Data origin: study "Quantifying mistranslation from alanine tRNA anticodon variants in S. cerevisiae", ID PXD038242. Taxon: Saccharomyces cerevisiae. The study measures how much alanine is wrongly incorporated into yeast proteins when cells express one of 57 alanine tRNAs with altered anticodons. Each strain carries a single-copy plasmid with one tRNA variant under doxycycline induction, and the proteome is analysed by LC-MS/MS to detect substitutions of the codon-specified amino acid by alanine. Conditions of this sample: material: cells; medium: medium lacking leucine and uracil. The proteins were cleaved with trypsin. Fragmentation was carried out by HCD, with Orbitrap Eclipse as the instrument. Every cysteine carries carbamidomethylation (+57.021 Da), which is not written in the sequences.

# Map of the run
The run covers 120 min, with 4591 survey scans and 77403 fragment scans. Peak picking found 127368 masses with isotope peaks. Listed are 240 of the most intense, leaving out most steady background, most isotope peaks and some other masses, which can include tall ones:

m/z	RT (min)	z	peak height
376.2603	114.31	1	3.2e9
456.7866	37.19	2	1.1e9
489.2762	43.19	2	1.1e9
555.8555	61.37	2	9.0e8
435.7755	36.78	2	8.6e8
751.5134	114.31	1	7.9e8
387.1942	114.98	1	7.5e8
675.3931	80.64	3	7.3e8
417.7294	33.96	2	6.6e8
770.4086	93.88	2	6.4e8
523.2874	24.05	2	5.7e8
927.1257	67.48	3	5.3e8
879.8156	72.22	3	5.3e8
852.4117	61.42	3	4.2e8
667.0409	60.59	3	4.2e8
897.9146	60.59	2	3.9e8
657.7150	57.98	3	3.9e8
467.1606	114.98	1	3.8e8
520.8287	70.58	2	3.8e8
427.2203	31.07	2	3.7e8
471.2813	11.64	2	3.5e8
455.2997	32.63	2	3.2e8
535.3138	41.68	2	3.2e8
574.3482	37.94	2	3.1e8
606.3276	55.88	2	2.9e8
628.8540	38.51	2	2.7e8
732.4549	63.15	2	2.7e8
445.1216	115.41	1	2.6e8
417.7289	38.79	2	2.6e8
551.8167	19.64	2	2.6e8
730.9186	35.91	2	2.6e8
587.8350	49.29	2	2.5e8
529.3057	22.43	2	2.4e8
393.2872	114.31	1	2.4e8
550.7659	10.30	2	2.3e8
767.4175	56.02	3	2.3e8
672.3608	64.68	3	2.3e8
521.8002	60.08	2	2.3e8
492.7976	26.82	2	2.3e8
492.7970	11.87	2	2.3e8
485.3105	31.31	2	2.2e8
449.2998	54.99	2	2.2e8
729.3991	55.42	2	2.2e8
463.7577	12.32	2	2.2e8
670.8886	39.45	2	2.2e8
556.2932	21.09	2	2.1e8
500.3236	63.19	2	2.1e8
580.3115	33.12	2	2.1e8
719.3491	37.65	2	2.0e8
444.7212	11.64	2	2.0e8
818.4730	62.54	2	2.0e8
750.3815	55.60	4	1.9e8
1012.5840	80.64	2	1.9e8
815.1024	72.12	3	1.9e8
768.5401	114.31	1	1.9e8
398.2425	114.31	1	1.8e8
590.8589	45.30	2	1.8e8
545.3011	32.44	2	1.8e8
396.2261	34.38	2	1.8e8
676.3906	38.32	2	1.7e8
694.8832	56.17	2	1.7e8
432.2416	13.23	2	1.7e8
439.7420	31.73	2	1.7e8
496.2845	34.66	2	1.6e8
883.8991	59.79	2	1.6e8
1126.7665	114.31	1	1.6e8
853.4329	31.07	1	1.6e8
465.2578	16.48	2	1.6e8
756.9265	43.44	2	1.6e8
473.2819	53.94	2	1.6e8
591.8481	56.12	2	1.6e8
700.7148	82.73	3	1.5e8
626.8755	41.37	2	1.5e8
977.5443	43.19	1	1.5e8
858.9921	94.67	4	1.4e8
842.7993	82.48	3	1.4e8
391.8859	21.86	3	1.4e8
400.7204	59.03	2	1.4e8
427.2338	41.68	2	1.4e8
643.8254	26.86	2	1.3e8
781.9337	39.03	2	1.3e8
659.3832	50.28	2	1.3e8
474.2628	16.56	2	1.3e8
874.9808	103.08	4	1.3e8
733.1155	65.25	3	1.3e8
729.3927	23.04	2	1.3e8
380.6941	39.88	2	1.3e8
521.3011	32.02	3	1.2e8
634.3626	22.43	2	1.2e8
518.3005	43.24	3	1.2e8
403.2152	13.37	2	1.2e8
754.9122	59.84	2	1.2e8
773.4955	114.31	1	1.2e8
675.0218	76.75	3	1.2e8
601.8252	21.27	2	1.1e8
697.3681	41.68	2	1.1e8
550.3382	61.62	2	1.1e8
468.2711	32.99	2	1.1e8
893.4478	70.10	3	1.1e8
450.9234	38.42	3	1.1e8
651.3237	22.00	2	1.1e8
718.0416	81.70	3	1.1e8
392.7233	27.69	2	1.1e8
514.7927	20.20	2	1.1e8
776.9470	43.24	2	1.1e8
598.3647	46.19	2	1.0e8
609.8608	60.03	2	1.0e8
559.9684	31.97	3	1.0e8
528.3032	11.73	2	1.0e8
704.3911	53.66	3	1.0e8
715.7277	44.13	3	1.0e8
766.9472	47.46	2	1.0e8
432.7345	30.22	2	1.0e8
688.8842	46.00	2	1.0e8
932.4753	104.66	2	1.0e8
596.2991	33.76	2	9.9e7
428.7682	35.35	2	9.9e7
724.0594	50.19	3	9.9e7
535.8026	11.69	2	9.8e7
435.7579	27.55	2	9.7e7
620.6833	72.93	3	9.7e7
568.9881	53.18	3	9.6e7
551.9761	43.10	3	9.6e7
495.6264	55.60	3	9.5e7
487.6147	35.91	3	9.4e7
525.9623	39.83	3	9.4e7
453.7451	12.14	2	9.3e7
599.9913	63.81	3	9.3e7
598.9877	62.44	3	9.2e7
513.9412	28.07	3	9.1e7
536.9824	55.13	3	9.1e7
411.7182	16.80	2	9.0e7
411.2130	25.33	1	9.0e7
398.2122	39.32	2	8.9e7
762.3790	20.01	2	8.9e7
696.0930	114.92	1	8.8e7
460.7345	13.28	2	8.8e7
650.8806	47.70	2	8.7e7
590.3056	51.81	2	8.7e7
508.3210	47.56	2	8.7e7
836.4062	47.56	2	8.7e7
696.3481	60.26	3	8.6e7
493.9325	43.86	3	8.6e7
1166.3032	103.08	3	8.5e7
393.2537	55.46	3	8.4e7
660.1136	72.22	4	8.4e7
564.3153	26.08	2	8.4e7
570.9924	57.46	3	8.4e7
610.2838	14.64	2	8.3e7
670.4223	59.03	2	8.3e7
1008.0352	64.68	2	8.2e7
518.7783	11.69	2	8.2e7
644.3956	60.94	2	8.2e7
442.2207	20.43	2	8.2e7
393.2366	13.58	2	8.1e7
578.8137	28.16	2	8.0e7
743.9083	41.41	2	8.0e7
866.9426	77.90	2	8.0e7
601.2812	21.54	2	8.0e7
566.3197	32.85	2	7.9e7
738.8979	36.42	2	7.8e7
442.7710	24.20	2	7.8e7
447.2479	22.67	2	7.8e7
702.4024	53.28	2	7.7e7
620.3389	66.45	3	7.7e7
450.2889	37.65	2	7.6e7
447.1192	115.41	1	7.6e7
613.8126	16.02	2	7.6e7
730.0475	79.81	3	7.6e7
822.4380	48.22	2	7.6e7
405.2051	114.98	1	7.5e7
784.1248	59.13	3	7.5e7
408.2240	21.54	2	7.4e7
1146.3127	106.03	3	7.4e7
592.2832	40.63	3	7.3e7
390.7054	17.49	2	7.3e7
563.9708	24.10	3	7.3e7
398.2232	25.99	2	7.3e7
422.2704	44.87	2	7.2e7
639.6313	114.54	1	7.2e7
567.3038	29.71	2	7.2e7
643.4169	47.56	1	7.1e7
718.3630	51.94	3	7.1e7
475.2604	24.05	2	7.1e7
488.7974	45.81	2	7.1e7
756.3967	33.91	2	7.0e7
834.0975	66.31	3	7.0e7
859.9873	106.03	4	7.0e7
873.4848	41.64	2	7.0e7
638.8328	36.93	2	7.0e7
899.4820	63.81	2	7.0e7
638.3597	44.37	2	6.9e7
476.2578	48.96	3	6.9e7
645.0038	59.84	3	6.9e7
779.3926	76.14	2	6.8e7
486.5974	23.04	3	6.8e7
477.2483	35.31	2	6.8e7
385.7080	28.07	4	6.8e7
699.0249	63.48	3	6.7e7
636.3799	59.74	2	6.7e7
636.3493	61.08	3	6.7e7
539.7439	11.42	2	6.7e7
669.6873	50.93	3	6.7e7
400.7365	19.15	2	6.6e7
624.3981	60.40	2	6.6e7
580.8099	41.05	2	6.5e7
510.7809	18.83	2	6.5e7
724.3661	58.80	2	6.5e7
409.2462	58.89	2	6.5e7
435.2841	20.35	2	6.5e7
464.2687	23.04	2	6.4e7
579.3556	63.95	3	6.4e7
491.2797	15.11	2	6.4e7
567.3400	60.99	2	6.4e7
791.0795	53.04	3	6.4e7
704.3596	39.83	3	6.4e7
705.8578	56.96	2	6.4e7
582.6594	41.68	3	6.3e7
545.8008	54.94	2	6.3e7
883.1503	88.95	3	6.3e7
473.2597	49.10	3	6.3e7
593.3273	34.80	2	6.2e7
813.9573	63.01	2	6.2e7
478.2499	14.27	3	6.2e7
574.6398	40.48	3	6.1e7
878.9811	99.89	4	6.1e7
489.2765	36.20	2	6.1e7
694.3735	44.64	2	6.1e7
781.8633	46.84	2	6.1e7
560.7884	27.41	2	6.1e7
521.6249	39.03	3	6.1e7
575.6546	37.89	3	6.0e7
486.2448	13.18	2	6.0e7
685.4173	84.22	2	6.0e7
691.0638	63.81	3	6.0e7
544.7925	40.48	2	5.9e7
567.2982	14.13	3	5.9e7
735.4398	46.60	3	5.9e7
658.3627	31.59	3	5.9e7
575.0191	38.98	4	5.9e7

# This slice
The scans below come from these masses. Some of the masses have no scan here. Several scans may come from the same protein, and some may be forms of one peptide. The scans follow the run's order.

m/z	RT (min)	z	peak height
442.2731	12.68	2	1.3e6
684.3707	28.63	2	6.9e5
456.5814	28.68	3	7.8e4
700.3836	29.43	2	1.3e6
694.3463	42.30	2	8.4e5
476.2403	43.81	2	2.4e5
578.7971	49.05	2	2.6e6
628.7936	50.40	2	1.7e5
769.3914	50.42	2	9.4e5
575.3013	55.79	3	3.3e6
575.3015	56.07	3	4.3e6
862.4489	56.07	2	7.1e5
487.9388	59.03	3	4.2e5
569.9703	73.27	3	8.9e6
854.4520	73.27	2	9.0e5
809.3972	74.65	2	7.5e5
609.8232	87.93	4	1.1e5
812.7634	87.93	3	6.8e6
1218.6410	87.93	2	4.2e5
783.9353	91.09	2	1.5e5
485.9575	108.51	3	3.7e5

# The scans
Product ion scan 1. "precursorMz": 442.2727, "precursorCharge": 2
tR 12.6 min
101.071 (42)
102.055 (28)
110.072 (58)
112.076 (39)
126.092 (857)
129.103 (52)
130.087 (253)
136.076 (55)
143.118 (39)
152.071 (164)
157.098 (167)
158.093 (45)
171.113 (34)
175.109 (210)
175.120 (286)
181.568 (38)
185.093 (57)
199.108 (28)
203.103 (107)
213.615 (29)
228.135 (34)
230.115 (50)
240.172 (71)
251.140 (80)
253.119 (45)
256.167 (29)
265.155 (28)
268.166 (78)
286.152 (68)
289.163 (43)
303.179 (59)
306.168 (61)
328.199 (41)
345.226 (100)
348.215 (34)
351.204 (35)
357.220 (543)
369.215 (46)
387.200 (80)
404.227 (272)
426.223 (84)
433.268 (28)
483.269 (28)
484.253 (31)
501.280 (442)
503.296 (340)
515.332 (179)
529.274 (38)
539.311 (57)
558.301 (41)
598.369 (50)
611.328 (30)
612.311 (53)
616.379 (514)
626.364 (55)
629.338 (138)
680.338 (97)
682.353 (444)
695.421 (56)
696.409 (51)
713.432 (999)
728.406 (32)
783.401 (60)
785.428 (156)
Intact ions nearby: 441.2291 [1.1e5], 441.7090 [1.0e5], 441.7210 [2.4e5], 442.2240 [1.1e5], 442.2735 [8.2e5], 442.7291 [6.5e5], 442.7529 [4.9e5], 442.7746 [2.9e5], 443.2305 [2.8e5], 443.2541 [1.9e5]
Fragment annotation:
mz,ion
175.120,y1 +R
345.226,y2 +K[Acetyl]
515.332,y3 +K[Acetyl]
616.379,y4 +T
713.432,y5 +P
357.220,y5^2
171.113,b2 +AV
268.166,b3 +P
369.215,b4 +T
158.093,y1-NH3
328.199,y2-NH3
598.369,y4-H2O
695.421,y5-H2O
696.409,y5-NH3
348.215,y5-H2O^2
351.204,b4-H2O
143.118,a2
240.172,a3
433.268,p-H2O^2
126.092,immonium K(ac)-NH3
Potential peptides: {"AVPTK[Acetyl]K[Acetyl]R": "high"}
From: Partitioning protein REP2 (REP2, P03872)

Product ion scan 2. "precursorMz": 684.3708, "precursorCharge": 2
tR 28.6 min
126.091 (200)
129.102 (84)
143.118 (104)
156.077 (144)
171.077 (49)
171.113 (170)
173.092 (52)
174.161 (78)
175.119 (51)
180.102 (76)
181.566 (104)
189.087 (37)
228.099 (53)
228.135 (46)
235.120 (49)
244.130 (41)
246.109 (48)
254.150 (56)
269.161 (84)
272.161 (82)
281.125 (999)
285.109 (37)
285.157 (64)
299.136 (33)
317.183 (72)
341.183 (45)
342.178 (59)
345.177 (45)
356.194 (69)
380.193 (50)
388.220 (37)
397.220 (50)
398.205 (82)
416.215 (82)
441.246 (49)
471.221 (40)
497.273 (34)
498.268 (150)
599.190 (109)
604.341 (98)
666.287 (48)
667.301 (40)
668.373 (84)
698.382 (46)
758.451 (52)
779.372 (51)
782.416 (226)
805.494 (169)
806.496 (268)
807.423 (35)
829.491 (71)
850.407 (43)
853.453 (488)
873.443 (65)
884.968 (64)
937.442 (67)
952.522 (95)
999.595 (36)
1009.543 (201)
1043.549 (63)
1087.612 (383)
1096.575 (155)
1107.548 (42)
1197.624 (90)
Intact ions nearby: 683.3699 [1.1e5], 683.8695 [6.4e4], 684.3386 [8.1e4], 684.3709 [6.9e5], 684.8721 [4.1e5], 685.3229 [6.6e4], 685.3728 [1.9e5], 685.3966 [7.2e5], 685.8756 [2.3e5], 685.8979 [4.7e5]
Fragment annotation:
mz,ion
156.077,y1 +H
269.161,y2 +I
397.220,y3 +Q
498.268,y4 +T
668.373,y5 +K[Acetyl]
782.416,y6 +N
853.453,y7 +A
952.522,y8 +V
1009.543,y9 +G
1096.575,y10 +S
1197.624,y11 +T
171.113,b2 +VA
272.161,b3 +T
416.215,b5 +SG
380.193,y3-NH3
254.150,b3-H2O
341.183,b4-H2O
398.205,b5-H2O
497.273,b6-H2O
143.118,a2
388.220,a5
228.099,int TSG-H2O
228.135,int GVA
244.130,int SGV
246.109,int TSG
285.157,int VAN
342.178,int GVAN
345.177,int TSGV
356.194,int ANK[Acetyl]
126.091,immonium K(ac)-NH3
Potential peptides: {"VATSGVANK[Acetyl]TQIH": "very high"}
From: 5-methyltetrahydropteroyltriglutamate--homocysteine methyltransferase (MET6, P05694)

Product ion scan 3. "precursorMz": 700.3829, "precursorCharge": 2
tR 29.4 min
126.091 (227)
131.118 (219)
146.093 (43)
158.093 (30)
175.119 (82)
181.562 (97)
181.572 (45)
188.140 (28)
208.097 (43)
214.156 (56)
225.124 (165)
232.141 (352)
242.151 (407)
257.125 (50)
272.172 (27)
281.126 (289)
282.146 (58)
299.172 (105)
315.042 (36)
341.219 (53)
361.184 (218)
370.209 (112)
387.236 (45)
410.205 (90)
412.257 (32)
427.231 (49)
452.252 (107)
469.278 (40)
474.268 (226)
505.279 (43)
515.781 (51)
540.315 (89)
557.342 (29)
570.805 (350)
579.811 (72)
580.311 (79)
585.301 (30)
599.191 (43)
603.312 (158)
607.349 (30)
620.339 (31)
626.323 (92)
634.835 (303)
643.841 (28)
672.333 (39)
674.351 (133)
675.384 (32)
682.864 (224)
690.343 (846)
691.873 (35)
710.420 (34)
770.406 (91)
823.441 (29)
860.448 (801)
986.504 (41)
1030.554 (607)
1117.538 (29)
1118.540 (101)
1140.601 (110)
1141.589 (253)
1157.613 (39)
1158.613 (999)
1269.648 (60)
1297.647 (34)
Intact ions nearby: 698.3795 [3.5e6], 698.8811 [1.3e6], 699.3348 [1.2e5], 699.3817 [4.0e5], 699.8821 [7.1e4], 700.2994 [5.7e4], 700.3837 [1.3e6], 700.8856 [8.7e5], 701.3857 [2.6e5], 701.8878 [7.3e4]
Fragment annotation:
mz,ion
175.119,y1 +R
232.141,y2 +G
361.184,y3 +E
474.268,y4 +L
603.312,y5 +E
690.343,y6 +S
860.448,y7 +K[Acetyl]
1030.554,y8 +K[Acetyl]
515.781,y8^2
1158.613,y9 +Q
579.811,y9^2
643.841,y10^2 +Q
242.151,b2 +LQ
370.209,b3 +Q
540.315,b4 +K[Acetyl]
710.420,b5 +K[Acetyl]
158.093,y1-NH3
585.301,y5-H2O
672.333,y6-H2O
1140.601,y9-H2O
1141.589,y9-NH3
570.805,y9-H2O^2
1269.648,y10-NH3
634.835,y10-H2O^2
225.124,b2-NH3
214.156,a2
691.873,p-NH3^2
257.125,int QQ
299.172,int QK[Acetyl]
341.219,int K[Acetyl]K[Acetyl]
427.231,int QQK[Acetyl]
469.278,int QK[Acetyl]K[Acetyl]
126.091,immonium K(ac)-NH3
580.311,y9^2 iso1
Potential peptides: {"LQQK[Acetyl]K[Acetyl]SELEGR": "high"}
From: Partitioning protein REP2 (REP2, P03872)

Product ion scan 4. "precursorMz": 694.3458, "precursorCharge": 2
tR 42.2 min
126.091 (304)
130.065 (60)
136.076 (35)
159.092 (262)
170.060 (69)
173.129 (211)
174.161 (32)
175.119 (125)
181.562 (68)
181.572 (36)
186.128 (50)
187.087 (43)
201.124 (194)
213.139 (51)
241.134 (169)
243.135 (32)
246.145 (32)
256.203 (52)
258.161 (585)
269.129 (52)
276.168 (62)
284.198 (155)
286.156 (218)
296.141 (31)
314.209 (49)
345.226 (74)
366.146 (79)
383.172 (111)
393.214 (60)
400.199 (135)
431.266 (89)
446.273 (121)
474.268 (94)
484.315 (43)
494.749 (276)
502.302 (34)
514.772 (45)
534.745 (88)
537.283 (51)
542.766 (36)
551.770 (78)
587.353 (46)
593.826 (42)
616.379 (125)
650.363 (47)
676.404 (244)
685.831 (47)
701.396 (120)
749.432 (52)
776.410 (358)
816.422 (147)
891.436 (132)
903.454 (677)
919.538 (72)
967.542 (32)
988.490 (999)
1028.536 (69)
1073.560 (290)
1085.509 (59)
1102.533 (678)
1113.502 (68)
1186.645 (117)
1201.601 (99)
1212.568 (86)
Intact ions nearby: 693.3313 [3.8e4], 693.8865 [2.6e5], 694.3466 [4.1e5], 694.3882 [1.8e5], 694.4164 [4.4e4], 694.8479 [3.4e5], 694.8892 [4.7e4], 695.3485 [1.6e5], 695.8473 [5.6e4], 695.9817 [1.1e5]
Fragment annotation:
mz,ion
175.119,y1 +R
276.168,y2 +T
446.273,y3 +K[Acetyl]
616.379,y5 +GL
776.410,y6 +C
891.436,y7 +D
988.490,y8 +P
494.749,y8^2
1102.533,y9 +N
551.770,y9^2
1201.601,y10 +V
286.156,b2 +WV
400.199,b3 +N
1085.509,y9-NH3
542.766,y9-H2O^2
383.172,b3-NH3
258.161,a2
685.831,p-NH3^2
256.203,int LK[Acetyl]-CO
284.198,int LK[Acetyl]
126.091,immonium K(ac)-NH3
159.092,immonium W
Potential peptides: {"WVNPDCGLK[Acetyl]TR": "very high"}
From: 5-methyltetrahydropteroyltriglutamate--homocysteine methyltransferase (MET6, P05694)

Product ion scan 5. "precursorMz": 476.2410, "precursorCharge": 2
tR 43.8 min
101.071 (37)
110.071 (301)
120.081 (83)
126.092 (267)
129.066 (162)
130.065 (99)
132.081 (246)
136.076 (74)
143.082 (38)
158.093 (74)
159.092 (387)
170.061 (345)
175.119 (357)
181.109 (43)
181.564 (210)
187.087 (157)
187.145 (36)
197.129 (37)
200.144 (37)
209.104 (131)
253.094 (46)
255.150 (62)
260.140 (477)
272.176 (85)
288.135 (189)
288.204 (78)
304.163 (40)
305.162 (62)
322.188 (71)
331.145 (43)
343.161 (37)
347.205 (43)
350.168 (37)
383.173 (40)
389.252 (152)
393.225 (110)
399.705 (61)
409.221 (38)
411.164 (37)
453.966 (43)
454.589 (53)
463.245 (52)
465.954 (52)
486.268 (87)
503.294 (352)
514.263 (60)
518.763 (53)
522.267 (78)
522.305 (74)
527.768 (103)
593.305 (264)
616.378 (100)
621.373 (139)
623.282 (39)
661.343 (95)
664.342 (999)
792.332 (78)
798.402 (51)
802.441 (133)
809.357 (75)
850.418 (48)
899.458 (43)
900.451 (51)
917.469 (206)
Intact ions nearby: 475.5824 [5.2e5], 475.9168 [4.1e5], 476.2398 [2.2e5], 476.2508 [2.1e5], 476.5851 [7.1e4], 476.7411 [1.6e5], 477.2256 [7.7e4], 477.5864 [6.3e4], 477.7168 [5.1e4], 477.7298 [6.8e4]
Fragment annotation:
mz,ion
175.119,y1 +R
322.188,y2 +F
393.225,y3 +A
522.267,y4 +E
593.305,y5 +A
664.342,y6 +A
850.418,y7 +W
288.135,b2 +TW
158.093,y1-NH3
305.162,y2-NH3
260.140,a2
343.161,int AAEA
120.081,immonium F
159.092,immonium W
Potential peptides: {"TWAAEAFR": "very high"}
From: 5-methyltetrahydropteroyltriglutamate--homocysteine methyltransferase (MET6, P05694)

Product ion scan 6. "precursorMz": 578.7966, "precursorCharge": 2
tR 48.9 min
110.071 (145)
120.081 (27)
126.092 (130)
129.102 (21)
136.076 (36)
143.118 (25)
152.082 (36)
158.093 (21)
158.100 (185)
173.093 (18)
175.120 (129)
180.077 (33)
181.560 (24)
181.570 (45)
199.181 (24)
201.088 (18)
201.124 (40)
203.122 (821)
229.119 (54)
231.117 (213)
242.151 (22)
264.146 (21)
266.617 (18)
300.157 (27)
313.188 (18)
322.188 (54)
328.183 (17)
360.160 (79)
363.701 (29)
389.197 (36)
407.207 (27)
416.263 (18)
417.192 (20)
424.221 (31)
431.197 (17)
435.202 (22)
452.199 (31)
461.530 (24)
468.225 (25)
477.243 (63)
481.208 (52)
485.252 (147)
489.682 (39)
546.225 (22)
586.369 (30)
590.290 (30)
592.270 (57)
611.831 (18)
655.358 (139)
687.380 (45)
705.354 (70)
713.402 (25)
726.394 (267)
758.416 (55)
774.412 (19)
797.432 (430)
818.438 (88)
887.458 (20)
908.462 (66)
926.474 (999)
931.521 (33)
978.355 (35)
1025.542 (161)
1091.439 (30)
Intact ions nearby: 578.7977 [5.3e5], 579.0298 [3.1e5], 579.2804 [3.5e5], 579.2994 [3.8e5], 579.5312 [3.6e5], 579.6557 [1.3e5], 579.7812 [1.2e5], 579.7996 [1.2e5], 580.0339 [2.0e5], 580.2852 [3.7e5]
Fragment annotation:
mz,ion
175.120,y1 +R
322.188,y2 +F
485.252,y3 +Y
655.358,y4 +K[Acetyl]
328.183,y4^2
726.394,y5 +A
363.701,y5^2
797.432,y6 +A
926.474,y7 +E
1025.542,y8 +V
231.117,b2 +MV
360.160,b3 +E
431.197,b4 +A
158.093,y1-NH3
468.225,y3-NH3
908.462,y7-H2O
203.122,a2
173.093,int EA-CO
201.088,int EA
201.124,int VE-CO
229.119,int VE
242.151,int AK[Acetyl]
300.157,int VEA
313.188,int AAK[Acetyl]
120.081,immonium F
126.092,immonium K(ac)-NH3
136.076,immonium Y
143.118,immonium K(ac)
Potential peptides: {"MVEAAK[Acetyl]YFR": "very high"}
From: 5-methyltetrahydropteroyltriglutamate--homocysteine methyltransferase (MET6, P05694)

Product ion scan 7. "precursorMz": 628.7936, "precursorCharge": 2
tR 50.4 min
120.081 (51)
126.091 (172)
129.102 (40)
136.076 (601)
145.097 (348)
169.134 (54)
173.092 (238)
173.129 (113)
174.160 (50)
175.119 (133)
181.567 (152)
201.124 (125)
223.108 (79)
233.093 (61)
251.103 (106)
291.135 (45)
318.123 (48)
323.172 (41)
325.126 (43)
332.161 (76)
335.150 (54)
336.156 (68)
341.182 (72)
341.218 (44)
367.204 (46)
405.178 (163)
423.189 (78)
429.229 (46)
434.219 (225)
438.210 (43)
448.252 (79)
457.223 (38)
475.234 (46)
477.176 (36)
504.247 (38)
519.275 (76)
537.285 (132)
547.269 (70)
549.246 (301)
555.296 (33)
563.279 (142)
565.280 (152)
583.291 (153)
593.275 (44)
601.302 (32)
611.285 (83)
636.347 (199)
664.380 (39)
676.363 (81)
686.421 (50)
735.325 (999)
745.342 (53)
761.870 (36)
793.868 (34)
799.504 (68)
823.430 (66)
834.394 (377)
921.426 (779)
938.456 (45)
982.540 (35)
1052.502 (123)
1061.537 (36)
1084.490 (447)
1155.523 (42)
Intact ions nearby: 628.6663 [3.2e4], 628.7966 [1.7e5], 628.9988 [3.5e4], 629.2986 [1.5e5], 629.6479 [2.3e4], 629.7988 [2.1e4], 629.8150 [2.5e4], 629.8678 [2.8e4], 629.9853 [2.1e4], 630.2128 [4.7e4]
Fragment annotation:
mz,ion
175.119,y1 +R
335.150,y2 +C
434.219,y3 +V
549.246,y4 +D
735.325,y5 +W
834.394,y6 +V
921.426,y7 +S
1084.490,y8 +Y
1155.523,y9 +A
173.092,b2 +TA
336.156,b3 +Y
423.189,b4 +S
318.123,y2-NH3
405.178,b4-H2O
504.247,b5-H2O
145.097,a2
223.108,int YS-CO
233.093,int YS-H2O
251.103,int YS
136.076,immonium Y
Potential peptides: {"TAYSVWDVCR": "very high"}
From: Partitioning protein REP2 (REP2, P03872)

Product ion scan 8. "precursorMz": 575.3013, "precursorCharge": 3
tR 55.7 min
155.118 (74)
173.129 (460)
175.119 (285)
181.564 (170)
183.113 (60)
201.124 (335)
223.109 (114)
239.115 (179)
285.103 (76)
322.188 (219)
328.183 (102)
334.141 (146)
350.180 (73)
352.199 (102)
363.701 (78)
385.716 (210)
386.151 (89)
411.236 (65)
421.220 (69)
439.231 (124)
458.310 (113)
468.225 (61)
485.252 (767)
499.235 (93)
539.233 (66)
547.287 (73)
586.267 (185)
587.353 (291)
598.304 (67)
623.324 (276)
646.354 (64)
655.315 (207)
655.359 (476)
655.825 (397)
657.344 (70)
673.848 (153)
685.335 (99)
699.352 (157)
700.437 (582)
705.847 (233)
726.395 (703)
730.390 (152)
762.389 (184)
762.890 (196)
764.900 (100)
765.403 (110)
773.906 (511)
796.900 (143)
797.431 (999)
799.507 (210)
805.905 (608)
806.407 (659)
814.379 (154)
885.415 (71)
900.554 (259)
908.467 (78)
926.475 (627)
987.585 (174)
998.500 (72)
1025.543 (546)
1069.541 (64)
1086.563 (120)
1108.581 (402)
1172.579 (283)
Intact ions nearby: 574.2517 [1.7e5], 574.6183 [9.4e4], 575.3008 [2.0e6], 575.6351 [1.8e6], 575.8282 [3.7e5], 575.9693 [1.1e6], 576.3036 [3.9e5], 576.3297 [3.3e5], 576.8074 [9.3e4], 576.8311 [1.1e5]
Against scan 6, the neutral mass is about 567.30 Da heavier. Shared peaks include that scan's y3, y4, y4^2, y5, y5^2, y6, y7 and y8. Shifted by that mass: scan 6's b4 to 998.500 (b9 here).
Fragment annotation:
mz,ion
175.119,y1 +R
322.188,y2 +F
485.252,y3 +Y
655.359,y4 +K[Acetyl]
328.183,y4^2
726.395,y5 +A
363.701,y5^2
797.431,y6 +A
926.475,y7 +E
1025.543,y8 +V
1172.579,y9 +M[Oxidation]
705.847,y11^2 +TH
762.389,y12^2 +L
805.905,y13^2 +S
201.124,b2 +LS
699.352,b6
350.180,b6^2
998.500,b9 +VEA
1069.541,b10 +A
468.225,y3-NH3
908.467,y7-H2O
1108.581,y9-CH4SO
673.848,y11-CH4SO^2
730.390,y12-CH4SO^2
773.906,y13-CH4SO^2
796.900,y13-H2O^2
183.113,b2-H2O
173.129,a2
239.115,int TH
285.103,int HM[Oxidation]
352.199,int LTH
386.151,int THM[Oxidation]
439.231,int SLTH
499.235,int LTHM[Oxidation]
762.890,y12^2 iso1
806.407,y13^2 iso1
Potential peptides: {"LSLTHM[Oxidation]VEAAK[Acetyl]YFR": "very high"}
From: 5-methyltetrahydropteroyltriglutamate--homocysteine methyltransferase (MET6, P05694)

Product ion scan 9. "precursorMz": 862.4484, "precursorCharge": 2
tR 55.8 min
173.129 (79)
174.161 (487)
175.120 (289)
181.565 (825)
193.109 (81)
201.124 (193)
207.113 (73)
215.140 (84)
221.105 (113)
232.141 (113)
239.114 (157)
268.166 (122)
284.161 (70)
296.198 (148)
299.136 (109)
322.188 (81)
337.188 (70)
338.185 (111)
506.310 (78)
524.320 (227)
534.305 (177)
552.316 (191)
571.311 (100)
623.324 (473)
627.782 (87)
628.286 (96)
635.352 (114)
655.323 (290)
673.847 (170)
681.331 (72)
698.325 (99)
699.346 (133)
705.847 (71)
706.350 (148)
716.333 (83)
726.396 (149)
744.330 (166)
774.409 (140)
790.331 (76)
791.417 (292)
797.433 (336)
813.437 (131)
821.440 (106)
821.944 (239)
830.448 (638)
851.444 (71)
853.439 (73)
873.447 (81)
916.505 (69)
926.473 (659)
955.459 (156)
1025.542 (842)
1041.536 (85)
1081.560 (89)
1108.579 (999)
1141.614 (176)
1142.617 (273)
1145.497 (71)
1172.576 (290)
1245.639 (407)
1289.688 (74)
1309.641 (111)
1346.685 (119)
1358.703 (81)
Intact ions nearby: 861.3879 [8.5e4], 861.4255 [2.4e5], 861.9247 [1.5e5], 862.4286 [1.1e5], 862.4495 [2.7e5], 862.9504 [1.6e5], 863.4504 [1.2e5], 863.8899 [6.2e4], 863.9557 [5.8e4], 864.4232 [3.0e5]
Same neutral mass as scan 8, in a different charge state and at about the same time. The peaks in common include that scan's y1, y2, y5, y6, y7, y8, y9 and y11^2.
Fragment annotation:
mz,ion
175.120,y1 +R
322.188,y2 +F
726.396,y5 +AK[Acetyl]Y
797.433,y6 +A
926.473,y7 +E
1025.542,y8 +V
1172.576,y9 +M[Oxidation]
1309.641,y10 +H
655.323,y10^2
705.847,y11^2 +T
201.124,b2 +LS
552.316,b5 +LTH
699.346,b6 +M[Oxidation]
1108.579,y9-CH4SO
1245.639,y10-CH4SO
623.324,y10-CH4SO^2
1346.685,y11-CH4SO
673.847,y11-CH4SO^2
296.198,b3-H2O
534.305,b5-H2O
635.352,b6-CH4SO
173.129,a2
524.320,a5
830.448,p-CH4SO^2
853.439,p-H2O^2
Potential peptides: {"LSLTHM[Oxidation]VEAAK[Acetyl]YFR": "very high"}
From: 5-methyltetrahydropteroyltriglutamate--homocysteine methyltransferase (MET6, P05694)

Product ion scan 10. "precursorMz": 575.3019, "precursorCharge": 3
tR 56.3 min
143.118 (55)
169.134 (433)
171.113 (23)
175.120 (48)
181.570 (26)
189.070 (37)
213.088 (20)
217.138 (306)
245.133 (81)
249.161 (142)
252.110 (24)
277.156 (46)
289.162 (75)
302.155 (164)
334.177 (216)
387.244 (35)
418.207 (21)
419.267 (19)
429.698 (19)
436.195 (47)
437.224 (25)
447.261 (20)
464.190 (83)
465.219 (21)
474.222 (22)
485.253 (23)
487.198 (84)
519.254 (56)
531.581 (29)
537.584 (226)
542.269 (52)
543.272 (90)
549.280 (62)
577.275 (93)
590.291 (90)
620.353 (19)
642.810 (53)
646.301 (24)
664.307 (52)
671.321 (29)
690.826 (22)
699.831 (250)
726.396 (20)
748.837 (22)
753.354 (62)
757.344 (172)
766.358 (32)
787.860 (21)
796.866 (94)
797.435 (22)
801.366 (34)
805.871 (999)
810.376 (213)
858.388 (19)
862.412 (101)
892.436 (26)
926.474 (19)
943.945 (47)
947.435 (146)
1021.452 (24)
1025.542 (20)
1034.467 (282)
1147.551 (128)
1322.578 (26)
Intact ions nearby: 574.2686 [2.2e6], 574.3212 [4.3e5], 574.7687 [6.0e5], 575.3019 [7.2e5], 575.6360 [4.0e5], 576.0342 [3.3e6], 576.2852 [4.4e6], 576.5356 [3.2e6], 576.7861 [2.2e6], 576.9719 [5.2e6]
The same neutral mass as scan 9, in a different charge state and at about the same time. Shared peaks include that scan's y1, y5, y6, y7 and y8.
Fragment annotation:
mz,ion
175.120,y1 +R
485.253,y3 +YF
726.396,y5 +AK[Acetyl]
797.435,y6 +A
926.474,y7 +E
1025.542,y8 +V
143.118,immonium K(ac)
Potential peptides: {"LSLTHM[Oxidation]VEAAK[Acetyl]YFR": "high"}
From: 5-methyltetrahydropteroyltriglutamate--homocysteine methyltransferase (MET6, P05694)

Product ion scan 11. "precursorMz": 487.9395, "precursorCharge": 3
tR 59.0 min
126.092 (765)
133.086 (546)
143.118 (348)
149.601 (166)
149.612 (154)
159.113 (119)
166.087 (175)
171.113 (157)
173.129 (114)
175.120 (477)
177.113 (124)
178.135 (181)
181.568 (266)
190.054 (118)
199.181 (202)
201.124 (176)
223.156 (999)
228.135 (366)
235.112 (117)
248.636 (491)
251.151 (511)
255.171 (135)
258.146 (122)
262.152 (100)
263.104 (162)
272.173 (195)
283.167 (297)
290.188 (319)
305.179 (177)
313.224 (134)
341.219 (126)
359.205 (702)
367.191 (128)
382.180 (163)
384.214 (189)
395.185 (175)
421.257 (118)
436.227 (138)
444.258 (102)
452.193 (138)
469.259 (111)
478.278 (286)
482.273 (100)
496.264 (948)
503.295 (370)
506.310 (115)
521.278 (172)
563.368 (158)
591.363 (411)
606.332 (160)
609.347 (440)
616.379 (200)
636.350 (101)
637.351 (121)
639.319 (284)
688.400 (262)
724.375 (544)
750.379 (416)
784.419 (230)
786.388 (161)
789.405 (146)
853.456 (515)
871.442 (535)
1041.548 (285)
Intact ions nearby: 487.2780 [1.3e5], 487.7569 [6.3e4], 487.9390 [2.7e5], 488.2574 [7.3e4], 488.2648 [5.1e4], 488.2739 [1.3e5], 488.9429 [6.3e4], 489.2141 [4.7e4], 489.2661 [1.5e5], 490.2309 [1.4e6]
Fragment annotation:
mz,ion
175.120,y1 +R
272.173,y2 +P
359.205,y3 +S
496.264,y4 +H
248.636,y4^2
609.347,y5 +I
305.179,y5^2
724.375,y6 +D
871.442,y7 +F
436.227,y7^2
1041.548,y9 +GL
521.278,y9^2
606.332,y11^2 +GL
251.151,b2 +HI
421.257,b4 +GL
478.278,b5 +G
591.363,b6 +L
853.456,b8 +FD
223.156,a2
563.368,a6
143.118,int IG-CO
171.113,int IG
228.135,int GLG
263.104,int FD
341.219,int IGLG
Potential peptides: {"HIGLGLFDIHSPR": "very high"}
From: 5-methyltetrahydropteroyltriglutamate--homocysteine methyltransferase (MET6, P05694)

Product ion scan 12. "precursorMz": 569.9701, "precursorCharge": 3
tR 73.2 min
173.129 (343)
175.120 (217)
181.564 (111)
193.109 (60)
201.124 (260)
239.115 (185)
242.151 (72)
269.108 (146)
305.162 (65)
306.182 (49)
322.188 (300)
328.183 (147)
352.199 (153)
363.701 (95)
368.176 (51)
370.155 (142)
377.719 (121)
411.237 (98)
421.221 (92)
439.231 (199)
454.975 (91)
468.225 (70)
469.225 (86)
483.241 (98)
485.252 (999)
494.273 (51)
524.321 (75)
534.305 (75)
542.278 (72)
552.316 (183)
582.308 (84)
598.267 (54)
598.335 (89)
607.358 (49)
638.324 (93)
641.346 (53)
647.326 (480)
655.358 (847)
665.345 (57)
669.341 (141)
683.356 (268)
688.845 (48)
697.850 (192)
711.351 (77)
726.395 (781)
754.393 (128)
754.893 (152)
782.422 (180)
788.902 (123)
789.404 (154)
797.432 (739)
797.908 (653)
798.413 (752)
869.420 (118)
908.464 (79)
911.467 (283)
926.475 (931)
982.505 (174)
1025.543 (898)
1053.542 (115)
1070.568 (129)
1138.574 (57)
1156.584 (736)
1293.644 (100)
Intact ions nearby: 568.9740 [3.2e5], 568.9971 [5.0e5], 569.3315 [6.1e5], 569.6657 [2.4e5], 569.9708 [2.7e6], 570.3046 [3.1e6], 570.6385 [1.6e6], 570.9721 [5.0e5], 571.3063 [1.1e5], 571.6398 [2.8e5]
Relative to scan 8, this peptide measures about 15.99 Da lighter. Shared peaks include that scan's y3, y4, y4^2, y5, y5^2, y6, y7 and y8. Moved by the same mass, divided by the ion's charge: that scan's b6 to 683.356, b9 to 982.505, b10 to 1053.542, y9 to 1156.584, y11^2 to 697.850.
Fragment annotation:
mz,ion
175.120,y1 +R
322.188,y2 +F
485.252,y3 +Y
655.358,y4 +K[Acetyl]
328.183,y4^2
726.395,y5 +A
363.701,y5^2
797.432,y6 +A
926.475,y7 +E
1025.543,y8 +V
1156.584,y9 +M
1293.644,y10 +H
647.326,y10^2
697.850,y11^2 +T
754.393,y12^2 +L
797.908,y13^2 +S
201.124,b2 +LS
552.316,b5 +LTH
683.356,b6 +M
782.422,b7 +V
911.467,b8 +E
982.505,b9 +A
1053.542,b10 +A
305.162,y2-NH3
468.225,y3-NH3
908.464,y7-H2O
1138.574,y9-H2O
688.845,y11-H2O^2
788.902,y13-H2O^2
534.305,b5-H2O
665.345,b6-H2O
173.129,a2
524.321,a5
239.115,int TH
242.151,int AK[Acetyl]
269.108,int HM
352.199,int LTH
368.176,int HMV
370.155,int THM
439.231,int SLTH
469.225,int THMV
483.241,int LTHM
754.893,y12^2 iso1
789.404,y13-H2O^2 iso1
798.413,y13^2 iso1
Potential peptides: {"LSLTHMVEAAK[Acetyl]YFR": "very high"}
From: 5-methyltetrahydropteroyltriglutamate--homocysteine methyltransferase (MET6, P05694)

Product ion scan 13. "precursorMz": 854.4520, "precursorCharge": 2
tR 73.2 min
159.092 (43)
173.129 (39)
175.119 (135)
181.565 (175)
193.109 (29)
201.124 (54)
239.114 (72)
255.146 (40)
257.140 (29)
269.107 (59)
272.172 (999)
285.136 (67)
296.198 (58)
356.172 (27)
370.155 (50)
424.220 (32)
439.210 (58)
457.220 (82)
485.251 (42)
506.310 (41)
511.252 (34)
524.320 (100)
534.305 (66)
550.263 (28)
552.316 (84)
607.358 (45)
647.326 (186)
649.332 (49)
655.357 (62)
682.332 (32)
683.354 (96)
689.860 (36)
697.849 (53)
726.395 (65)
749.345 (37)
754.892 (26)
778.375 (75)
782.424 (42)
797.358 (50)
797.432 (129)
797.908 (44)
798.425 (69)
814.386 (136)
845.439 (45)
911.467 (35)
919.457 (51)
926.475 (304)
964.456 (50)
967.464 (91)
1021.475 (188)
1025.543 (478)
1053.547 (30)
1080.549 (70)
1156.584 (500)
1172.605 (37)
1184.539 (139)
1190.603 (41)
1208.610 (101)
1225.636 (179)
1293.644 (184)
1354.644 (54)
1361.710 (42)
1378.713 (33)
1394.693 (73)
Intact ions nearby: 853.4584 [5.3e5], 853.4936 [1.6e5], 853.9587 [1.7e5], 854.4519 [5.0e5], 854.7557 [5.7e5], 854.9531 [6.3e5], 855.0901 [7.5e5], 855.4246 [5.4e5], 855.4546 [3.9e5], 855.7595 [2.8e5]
The same neutral mass as scan 12, at another charge and at about the same time. The peaks in common include scan 12's y6, y7, y8, y9, y10, y10^2, y11^2 and y13^2.
Fragment annotation:
mz,ion
175.119,y1 +R
485.251,y3 +YF
655.357,y4 +K[Acetyl]
726.395,y5 +A
797.432,y6 +A
926.475,y7 +E
1025.543,y8 +V
1156.584,y9 +M
1293.644,y10 +H
647.326,y10^2
1394.693,y11 +T
697.849,y11^2
797.908,y13^2 +SL
201.124,b2 +LS
552.316,b5 +LTH
683.354,b6 +M
782.424,b7 +V
911.467,b8 +E
1053.547,b10 +AA
296.198,b3-H2O
534.305,b5-H2O
173.129,a2
524.320,a5
845.439,p-H2O^2
239.114,int TH
269.107,int HM
370.155,int THM
Potential peptides: {"LSLTHMVEAAK[Acetyl]YFR": "very high"}
From: 5-methyltetrahydropteroyltriglutamate--homocysteine methyltransferase (MET6, P05694)

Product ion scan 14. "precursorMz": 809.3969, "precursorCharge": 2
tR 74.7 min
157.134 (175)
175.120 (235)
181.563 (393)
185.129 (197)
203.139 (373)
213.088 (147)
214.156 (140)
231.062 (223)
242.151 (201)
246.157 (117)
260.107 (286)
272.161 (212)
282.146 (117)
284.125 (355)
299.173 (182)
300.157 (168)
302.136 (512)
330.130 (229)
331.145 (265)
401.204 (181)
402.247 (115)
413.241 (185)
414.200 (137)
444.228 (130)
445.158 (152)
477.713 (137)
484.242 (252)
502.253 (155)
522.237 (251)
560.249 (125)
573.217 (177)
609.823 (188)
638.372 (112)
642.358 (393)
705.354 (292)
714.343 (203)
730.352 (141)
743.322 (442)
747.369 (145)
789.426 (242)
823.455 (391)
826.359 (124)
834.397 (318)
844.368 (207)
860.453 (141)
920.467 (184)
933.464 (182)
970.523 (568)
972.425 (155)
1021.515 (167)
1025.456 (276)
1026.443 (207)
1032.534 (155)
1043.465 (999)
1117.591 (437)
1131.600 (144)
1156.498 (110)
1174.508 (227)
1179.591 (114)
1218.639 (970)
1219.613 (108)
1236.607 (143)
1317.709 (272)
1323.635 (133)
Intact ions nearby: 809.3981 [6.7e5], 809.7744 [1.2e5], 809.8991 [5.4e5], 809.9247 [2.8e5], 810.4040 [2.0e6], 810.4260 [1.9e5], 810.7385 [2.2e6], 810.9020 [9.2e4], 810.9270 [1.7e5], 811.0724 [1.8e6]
Fragment annotation:
mz,ion
203.139,y2 +AL
231.062,b2 +DD
330.130,b3 +V
445.158,b4 +D
573.217,b5 +Q
743.322,b6 +K[Acetyl]
844.368,b7 +T
972.425,b8 +Q
1043.465,b9 +A
522.237,b9^2
1174.508,b10 +M
185.129,y2-H2O
826.359,b7-H2O
477.713,b8-H2O^2
1025.456,b9-H2O
1026.443,b9-NH3
1156.498,b10-H2O
302.136,a3
331.145,int QAM
414.200,int DQK[Acetyl]
444.228,int AMQL
Potential peptides: {"DDVDQK[Acetyl]TQAMQLAL": "very high"}
From: 5-methyltetrahydropteroyltriglutamate--homocysteine methyltransferase (MET6, P05694)

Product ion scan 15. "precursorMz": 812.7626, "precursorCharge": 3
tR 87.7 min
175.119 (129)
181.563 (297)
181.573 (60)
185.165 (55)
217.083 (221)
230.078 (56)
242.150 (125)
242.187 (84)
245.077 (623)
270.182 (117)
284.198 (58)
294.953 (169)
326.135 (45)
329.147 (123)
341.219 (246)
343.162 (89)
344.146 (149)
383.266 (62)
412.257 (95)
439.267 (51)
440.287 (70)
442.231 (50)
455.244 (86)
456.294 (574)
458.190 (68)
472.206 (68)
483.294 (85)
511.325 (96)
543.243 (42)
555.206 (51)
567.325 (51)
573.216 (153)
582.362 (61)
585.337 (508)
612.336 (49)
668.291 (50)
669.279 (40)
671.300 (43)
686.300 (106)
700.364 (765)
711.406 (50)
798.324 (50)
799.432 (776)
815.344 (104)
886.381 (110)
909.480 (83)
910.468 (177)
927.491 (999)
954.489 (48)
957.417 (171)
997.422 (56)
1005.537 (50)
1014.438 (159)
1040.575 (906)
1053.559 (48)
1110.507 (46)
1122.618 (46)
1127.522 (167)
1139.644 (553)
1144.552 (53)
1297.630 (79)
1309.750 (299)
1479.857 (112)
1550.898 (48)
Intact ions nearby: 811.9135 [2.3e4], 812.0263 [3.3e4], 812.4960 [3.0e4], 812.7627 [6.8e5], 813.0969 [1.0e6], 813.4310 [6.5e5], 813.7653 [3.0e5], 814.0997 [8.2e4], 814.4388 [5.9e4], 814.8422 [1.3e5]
Fragment annotation:
mz,ion
175.119,y1 +R
456.294,y4 +PAL
585.337,y5 +E
700.364,y6 +D
799.432,y7 +V
927.491,y8 +Q
1040.575,y9 +I
1139.644,y10 +V
1309.750,y11 +K[Acetyl]
1479.857,y13 +GI
1550.898,y14 +A
245.077,b2 +DE
344.146,b3 +V
458.190,b4 +N
573.216,b5 +D
686.300,b6 +L
815.344,b7 +E
886.381,b8 +A
957.417,b9 +A
1014.438,b10 +G
1127.522,b11 +I
1297.630,b12 +K[Acetyl]
439.267,y4-NH3
567.325,y5-H2O
909.480,y8-H2O
910.468,y8-NH3
455.244,y8-H2O^2
1122.618,y10-NH3
326.135,b3-H2O
555.206,b5-H2O
668.291,b6-H2O
669.279,b6-NH3
798.324,b7-NH3
997.422,b10-NH3
1110.507,b11-NH3
217.083,a2
230.078,int ND
242.150,int IQ
242.187,int K[Acetyl]V-CO
270.182,int K[Acetyl]V
284.198,int IK[Acetyl]
329.147,int VND
341.219,int GIK[Acetyl]
343.162,int EVN
383.266,int IK[Acetyl]V
412.257,int AGIK[Acetyl]
440.287,int GIK[Acetyl]V
442.231,int VNDL
472.206,int NDLE
511.325,int K[Acetyl]VIQ
Potential peptides: {"DEVNDLEAAGIK[Acetyl]VIQVDEPALR": "very high"}
From: 5-methyltetrahydropteroyltriglutamate--homocysteine methyltransferase (MET6, P05694)

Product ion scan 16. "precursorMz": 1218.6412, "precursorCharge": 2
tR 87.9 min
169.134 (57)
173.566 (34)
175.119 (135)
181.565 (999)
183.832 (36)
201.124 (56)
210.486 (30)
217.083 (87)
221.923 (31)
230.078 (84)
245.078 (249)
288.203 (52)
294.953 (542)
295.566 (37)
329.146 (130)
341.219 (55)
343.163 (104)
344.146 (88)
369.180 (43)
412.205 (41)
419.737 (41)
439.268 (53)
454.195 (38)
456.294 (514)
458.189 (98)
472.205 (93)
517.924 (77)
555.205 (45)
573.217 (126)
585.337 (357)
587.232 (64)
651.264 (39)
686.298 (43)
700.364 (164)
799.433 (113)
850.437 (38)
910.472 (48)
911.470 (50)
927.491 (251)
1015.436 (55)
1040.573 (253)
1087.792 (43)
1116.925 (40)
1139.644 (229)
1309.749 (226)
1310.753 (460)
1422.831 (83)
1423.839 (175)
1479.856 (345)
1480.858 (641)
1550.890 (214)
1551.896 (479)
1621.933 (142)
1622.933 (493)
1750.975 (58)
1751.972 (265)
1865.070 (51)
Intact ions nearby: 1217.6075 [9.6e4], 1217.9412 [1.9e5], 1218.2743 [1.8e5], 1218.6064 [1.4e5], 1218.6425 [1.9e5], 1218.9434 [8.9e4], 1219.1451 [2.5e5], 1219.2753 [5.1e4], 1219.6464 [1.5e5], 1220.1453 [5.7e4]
Same neutral mass as scan 15, at another charge and at about the same time. Recurring here: that scan's y6, y7, y8, y9, y10, y11, y13 and y14.
Fragment annotation:
mz,ion
175.119,y1 +R
288.203,y2 +L
456.294,y4 +PA
585.337,y5 +E
700.364,y6 +D
799.433,y7 +V
927.491,y8 +Q
1040.573,y9 +I
1139.644,y10 +V
1309.749,y11 +K[Acetyl]
1422.831,y12 +I
1479.856,y13 +G
1550.890,y14 +A
1621.933,y15 +A
1750.975,y16 +E
245.078,b2 +DE
344.146,b3 +V
458.189,b4 +N
573.217,b5 +D
686.298,b6 +L
439.268,y4-NH3
910.472,y8-NH3
555.205,b5-H2O
217.083,a2
230.078,int ND
329.146,int VND
341.219,int GIK[Acetyl]
343.163,int EVN
472.205,int NDLE
911.470,y8-NH3 iso1
Potential peptides: {"DEVNDLEAAGIK[Acetyl]VIQVDEPALR": "very high"}
From: 5-methyltetrahydropteroyltriglutamate--homocysteine methyltransferase (MET6, P05694)

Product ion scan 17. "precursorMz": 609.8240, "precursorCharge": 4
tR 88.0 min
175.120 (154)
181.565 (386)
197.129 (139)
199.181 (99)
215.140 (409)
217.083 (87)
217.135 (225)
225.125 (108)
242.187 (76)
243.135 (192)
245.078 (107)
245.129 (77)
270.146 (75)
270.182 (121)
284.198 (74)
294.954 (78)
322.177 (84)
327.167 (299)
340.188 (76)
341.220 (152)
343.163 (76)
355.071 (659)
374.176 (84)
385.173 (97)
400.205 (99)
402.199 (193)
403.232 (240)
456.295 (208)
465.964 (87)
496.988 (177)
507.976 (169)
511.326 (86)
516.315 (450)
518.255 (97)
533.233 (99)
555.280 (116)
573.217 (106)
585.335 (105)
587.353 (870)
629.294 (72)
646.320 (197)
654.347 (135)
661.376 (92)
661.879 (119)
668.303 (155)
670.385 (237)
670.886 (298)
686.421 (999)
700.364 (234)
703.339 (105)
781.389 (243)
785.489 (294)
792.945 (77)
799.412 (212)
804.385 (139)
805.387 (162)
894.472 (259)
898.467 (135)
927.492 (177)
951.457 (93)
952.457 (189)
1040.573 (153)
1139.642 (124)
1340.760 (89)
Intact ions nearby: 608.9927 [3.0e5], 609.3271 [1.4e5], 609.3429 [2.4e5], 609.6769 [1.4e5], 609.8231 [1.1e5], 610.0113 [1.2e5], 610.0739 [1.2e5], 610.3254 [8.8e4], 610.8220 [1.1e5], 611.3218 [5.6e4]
The same neutral mass as scan 15, at another charge and at about the same time. Shared peaks include scan 15's b5, y1, y4, y5, y6, y8, y9 and y10.
Fragment annotation:
mz,ion
175.120,y1 +R
456.295,y4 +PAL
585.335,y5 +E
700.364,y6 +D
927.492,y8 +QV
1040.573,y9 +I
1139.642,y10 +V
245.078,b2 +DE
573.217,b5 +VND
217.083,a2
Potential peptides: {"DEVNDLEAAGIK[Acetyl]VIQVDEPALR": "high"}
From: 5-methyltetrahydropteroyltriglutamate--homocysteine methyltransferase (MET6, P05694)

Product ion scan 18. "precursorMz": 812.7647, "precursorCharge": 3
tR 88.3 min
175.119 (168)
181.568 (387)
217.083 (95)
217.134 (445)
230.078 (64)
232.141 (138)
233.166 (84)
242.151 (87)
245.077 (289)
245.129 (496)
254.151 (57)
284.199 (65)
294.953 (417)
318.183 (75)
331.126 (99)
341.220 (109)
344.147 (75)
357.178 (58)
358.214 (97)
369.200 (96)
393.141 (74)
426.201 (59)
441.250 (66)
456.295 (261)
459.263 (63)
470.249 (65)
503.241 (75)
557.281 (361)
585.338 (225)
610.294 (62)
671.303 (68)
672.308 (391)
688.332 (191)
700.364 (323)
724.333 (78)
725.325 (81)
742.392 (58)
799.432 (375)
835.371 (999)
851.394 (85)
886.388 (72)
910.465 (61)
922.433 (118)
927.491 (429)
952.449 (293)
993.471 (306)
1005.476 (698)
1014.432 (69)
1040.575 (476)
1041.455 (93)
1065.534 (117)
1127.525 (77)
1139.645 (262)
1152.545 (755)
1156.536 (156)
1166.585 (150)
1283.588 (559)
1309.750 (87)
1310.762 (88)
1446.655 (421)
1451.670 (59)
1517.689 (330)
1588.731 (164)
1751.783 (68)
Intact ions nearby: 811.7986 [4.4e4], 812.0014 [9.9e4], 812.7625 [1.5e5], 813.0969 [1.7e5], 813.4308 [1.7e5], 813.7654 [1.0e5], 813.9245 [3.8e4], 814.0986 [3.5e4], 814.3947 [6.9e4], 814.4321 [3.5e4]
Same neutral mass as scan 16, in a different charge state and at about the same time. Shared peaks include scan 16's y4, y5, y6, y7, y8, y9, y10 and y11.
Fragment annotation:
mz,ion
175.119,y1 +R
456.295,y4 +PAL
585.338,y5 +E
700.364,y6 +D
799.432,y7 +V
927.491,y8 +Q
1040.575,y9 +I
1139.645,y10 +V
1309.750,y11 +K[Acetyl]
245.077,b2 +DE
344.147,b3 +V
886.388,b8
1014.432,b10 +AG
1127.525,b11 +I
910.465,y8-NH3
217.083,a2
242.151,int AGI
341.220,int GIK[Acetyl]
1310.762,y11 iso1
Potential peptides: {"DEVNDLEAAGIK[Acetyl]VIQVDEPALR": "very high"}
From: 5-methyltetrahydropteroyltriglutamate--homocysteine methyltransferase (MET6, P05694)

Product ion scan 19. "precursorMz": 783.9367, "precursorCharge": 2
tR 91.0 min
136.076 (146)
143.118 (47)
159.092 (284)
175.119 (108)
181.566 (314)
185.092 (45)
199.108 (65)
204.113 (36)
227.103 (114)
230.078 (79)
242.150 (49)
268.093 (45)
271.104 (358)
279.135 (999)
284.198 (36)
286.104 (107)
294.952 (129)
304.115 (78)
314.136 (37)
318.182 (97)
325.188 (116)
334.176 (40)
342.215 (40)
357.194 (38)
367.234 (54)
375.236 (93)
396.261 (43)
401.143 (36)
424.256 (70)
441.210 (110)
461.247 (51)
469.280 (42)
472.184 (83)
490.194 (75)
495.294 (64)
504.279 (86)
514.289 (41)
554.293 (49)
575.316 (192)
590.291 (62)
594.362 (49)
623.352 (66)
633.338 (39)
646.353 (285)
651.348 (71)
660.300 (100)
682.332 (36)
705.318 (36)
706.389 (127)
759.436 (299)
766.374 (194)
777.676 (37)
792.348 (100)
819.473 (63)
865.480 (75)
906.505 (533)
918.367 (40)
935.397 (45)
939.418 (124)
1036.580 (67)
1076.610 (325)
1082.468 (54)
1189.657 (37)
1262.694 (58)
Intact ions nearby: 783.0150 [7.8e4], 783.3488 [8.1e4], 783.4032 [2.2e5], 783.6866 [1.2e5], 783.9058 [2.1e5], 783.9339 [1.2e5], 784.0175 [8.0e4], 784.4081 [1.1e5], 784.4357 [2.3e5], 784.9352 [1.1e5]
Fragment annotation: nothing assigned
Potential peptides: no peptide assigned

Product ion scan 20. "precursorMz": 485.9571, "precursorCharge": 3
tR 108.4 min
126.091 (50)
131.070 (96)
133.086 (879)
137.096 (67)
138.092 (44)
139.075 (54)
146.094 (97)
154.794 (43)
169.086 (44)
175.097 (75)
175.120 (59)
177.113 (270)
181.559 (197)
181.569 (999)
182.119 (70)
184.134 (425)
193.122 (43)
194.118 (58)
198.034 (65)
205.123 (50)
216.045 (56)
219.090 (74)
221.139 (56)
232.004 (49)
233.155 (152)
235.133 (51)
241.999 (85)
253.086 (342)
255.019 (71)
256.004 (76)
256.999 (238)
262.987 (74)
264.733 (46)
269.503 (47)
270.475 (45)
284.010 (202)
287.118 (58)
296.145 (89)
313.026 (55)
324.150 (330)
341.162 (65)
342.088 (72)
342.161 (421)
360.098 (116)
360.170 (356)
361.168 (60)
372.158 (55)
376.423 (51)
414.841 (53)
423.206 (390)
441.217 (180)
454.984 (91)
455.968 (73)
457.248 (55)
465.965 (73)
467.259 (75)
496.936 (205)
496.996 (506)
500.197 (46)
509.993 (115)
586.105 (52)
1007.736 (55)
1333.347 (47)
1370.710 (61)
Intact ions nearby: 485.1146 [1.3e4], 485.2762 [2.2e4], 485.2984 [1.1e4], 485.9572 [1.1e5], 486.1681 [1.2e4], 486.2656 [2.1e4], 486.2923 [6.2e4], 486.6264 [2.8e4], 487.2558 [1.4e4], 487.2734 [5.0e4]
Fragment annotation: nothing assigned
Potential peptides: no peptide assigned

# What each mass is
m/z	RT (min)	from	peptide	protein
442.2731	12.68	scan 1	AVPTK[Acetyl]K[Acetyl]R	REP2
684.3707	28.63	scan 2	VATSGVANK[Acetyl]TQIH	MET6
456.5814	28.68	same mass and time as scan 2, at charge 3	VATSGVANK[Acetyl]TQIH	MET6
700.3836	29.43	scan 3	LQQK[Acetyl]K[Acetyl]SELEGR	REP2
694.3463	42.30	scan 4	WVNPDCGLK[Acetyl]TR	MET6
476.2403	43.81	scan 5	TWAAEAFR	MET6
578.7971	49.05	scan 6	MVEAAK[Acetyl]YFR	MET6
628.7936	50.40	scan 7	TAYSVWDVCR	REP2
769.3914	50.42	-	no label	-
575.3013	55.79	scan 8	LSLTHM[Oxidation]VEAAK[Acetyl]YFR	MET6
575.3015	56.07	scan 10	LSLTHM[Oxidation]VEAAK[Acetyl]YFR	MET6
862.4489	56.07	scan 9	LSLTHM[Oxidation]VEAAK[Acetyl]YFR	MET6
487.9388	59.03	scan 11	HIGLGLFDIHSPR	MET6
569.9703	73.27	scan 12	LSLTHMVEAAK[Acetyl]YFR	MET6
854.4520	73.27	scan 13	LSLTHMVEAAK[Acetyl]YFR	MET6
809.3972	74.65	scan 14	DDVDQK[Acetyl]TQAMQLAL	MET6
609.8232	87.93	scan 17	DEVNDLEAAGIK[Acetyl]VIQVDEPALR	MET6
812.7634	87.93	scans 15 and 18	DEVNDLEAAGIK[Acetyl]VIQVDEPALR	MET6
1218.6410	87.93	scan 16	DEVNDLEAAGIK[Acetyl]VIQVDEPALR	MET6
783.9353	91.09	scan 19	no label	-
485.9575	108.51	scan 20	no label	-

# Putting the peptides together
- Scans 1, 3 and 7: 3 peptides of Partitioning protein REP2 (REP2, P03872). These scans cover residues 16-25, 223-233 and 273-279 of its 296 residues.
- Scans 2, 4, 5, 6, 8, 9, 10, 11, 12, 13, 14, 15, 16, 17 and 18: 8 peptides of 5-methyltetrahydropteroyltriglutamate--homocysteine methyltransferase (MET6, P05694). These scans cover residues 579-592, 596-617, 633-653, 696-708, 732-742 and 749-762 of its 767 residues.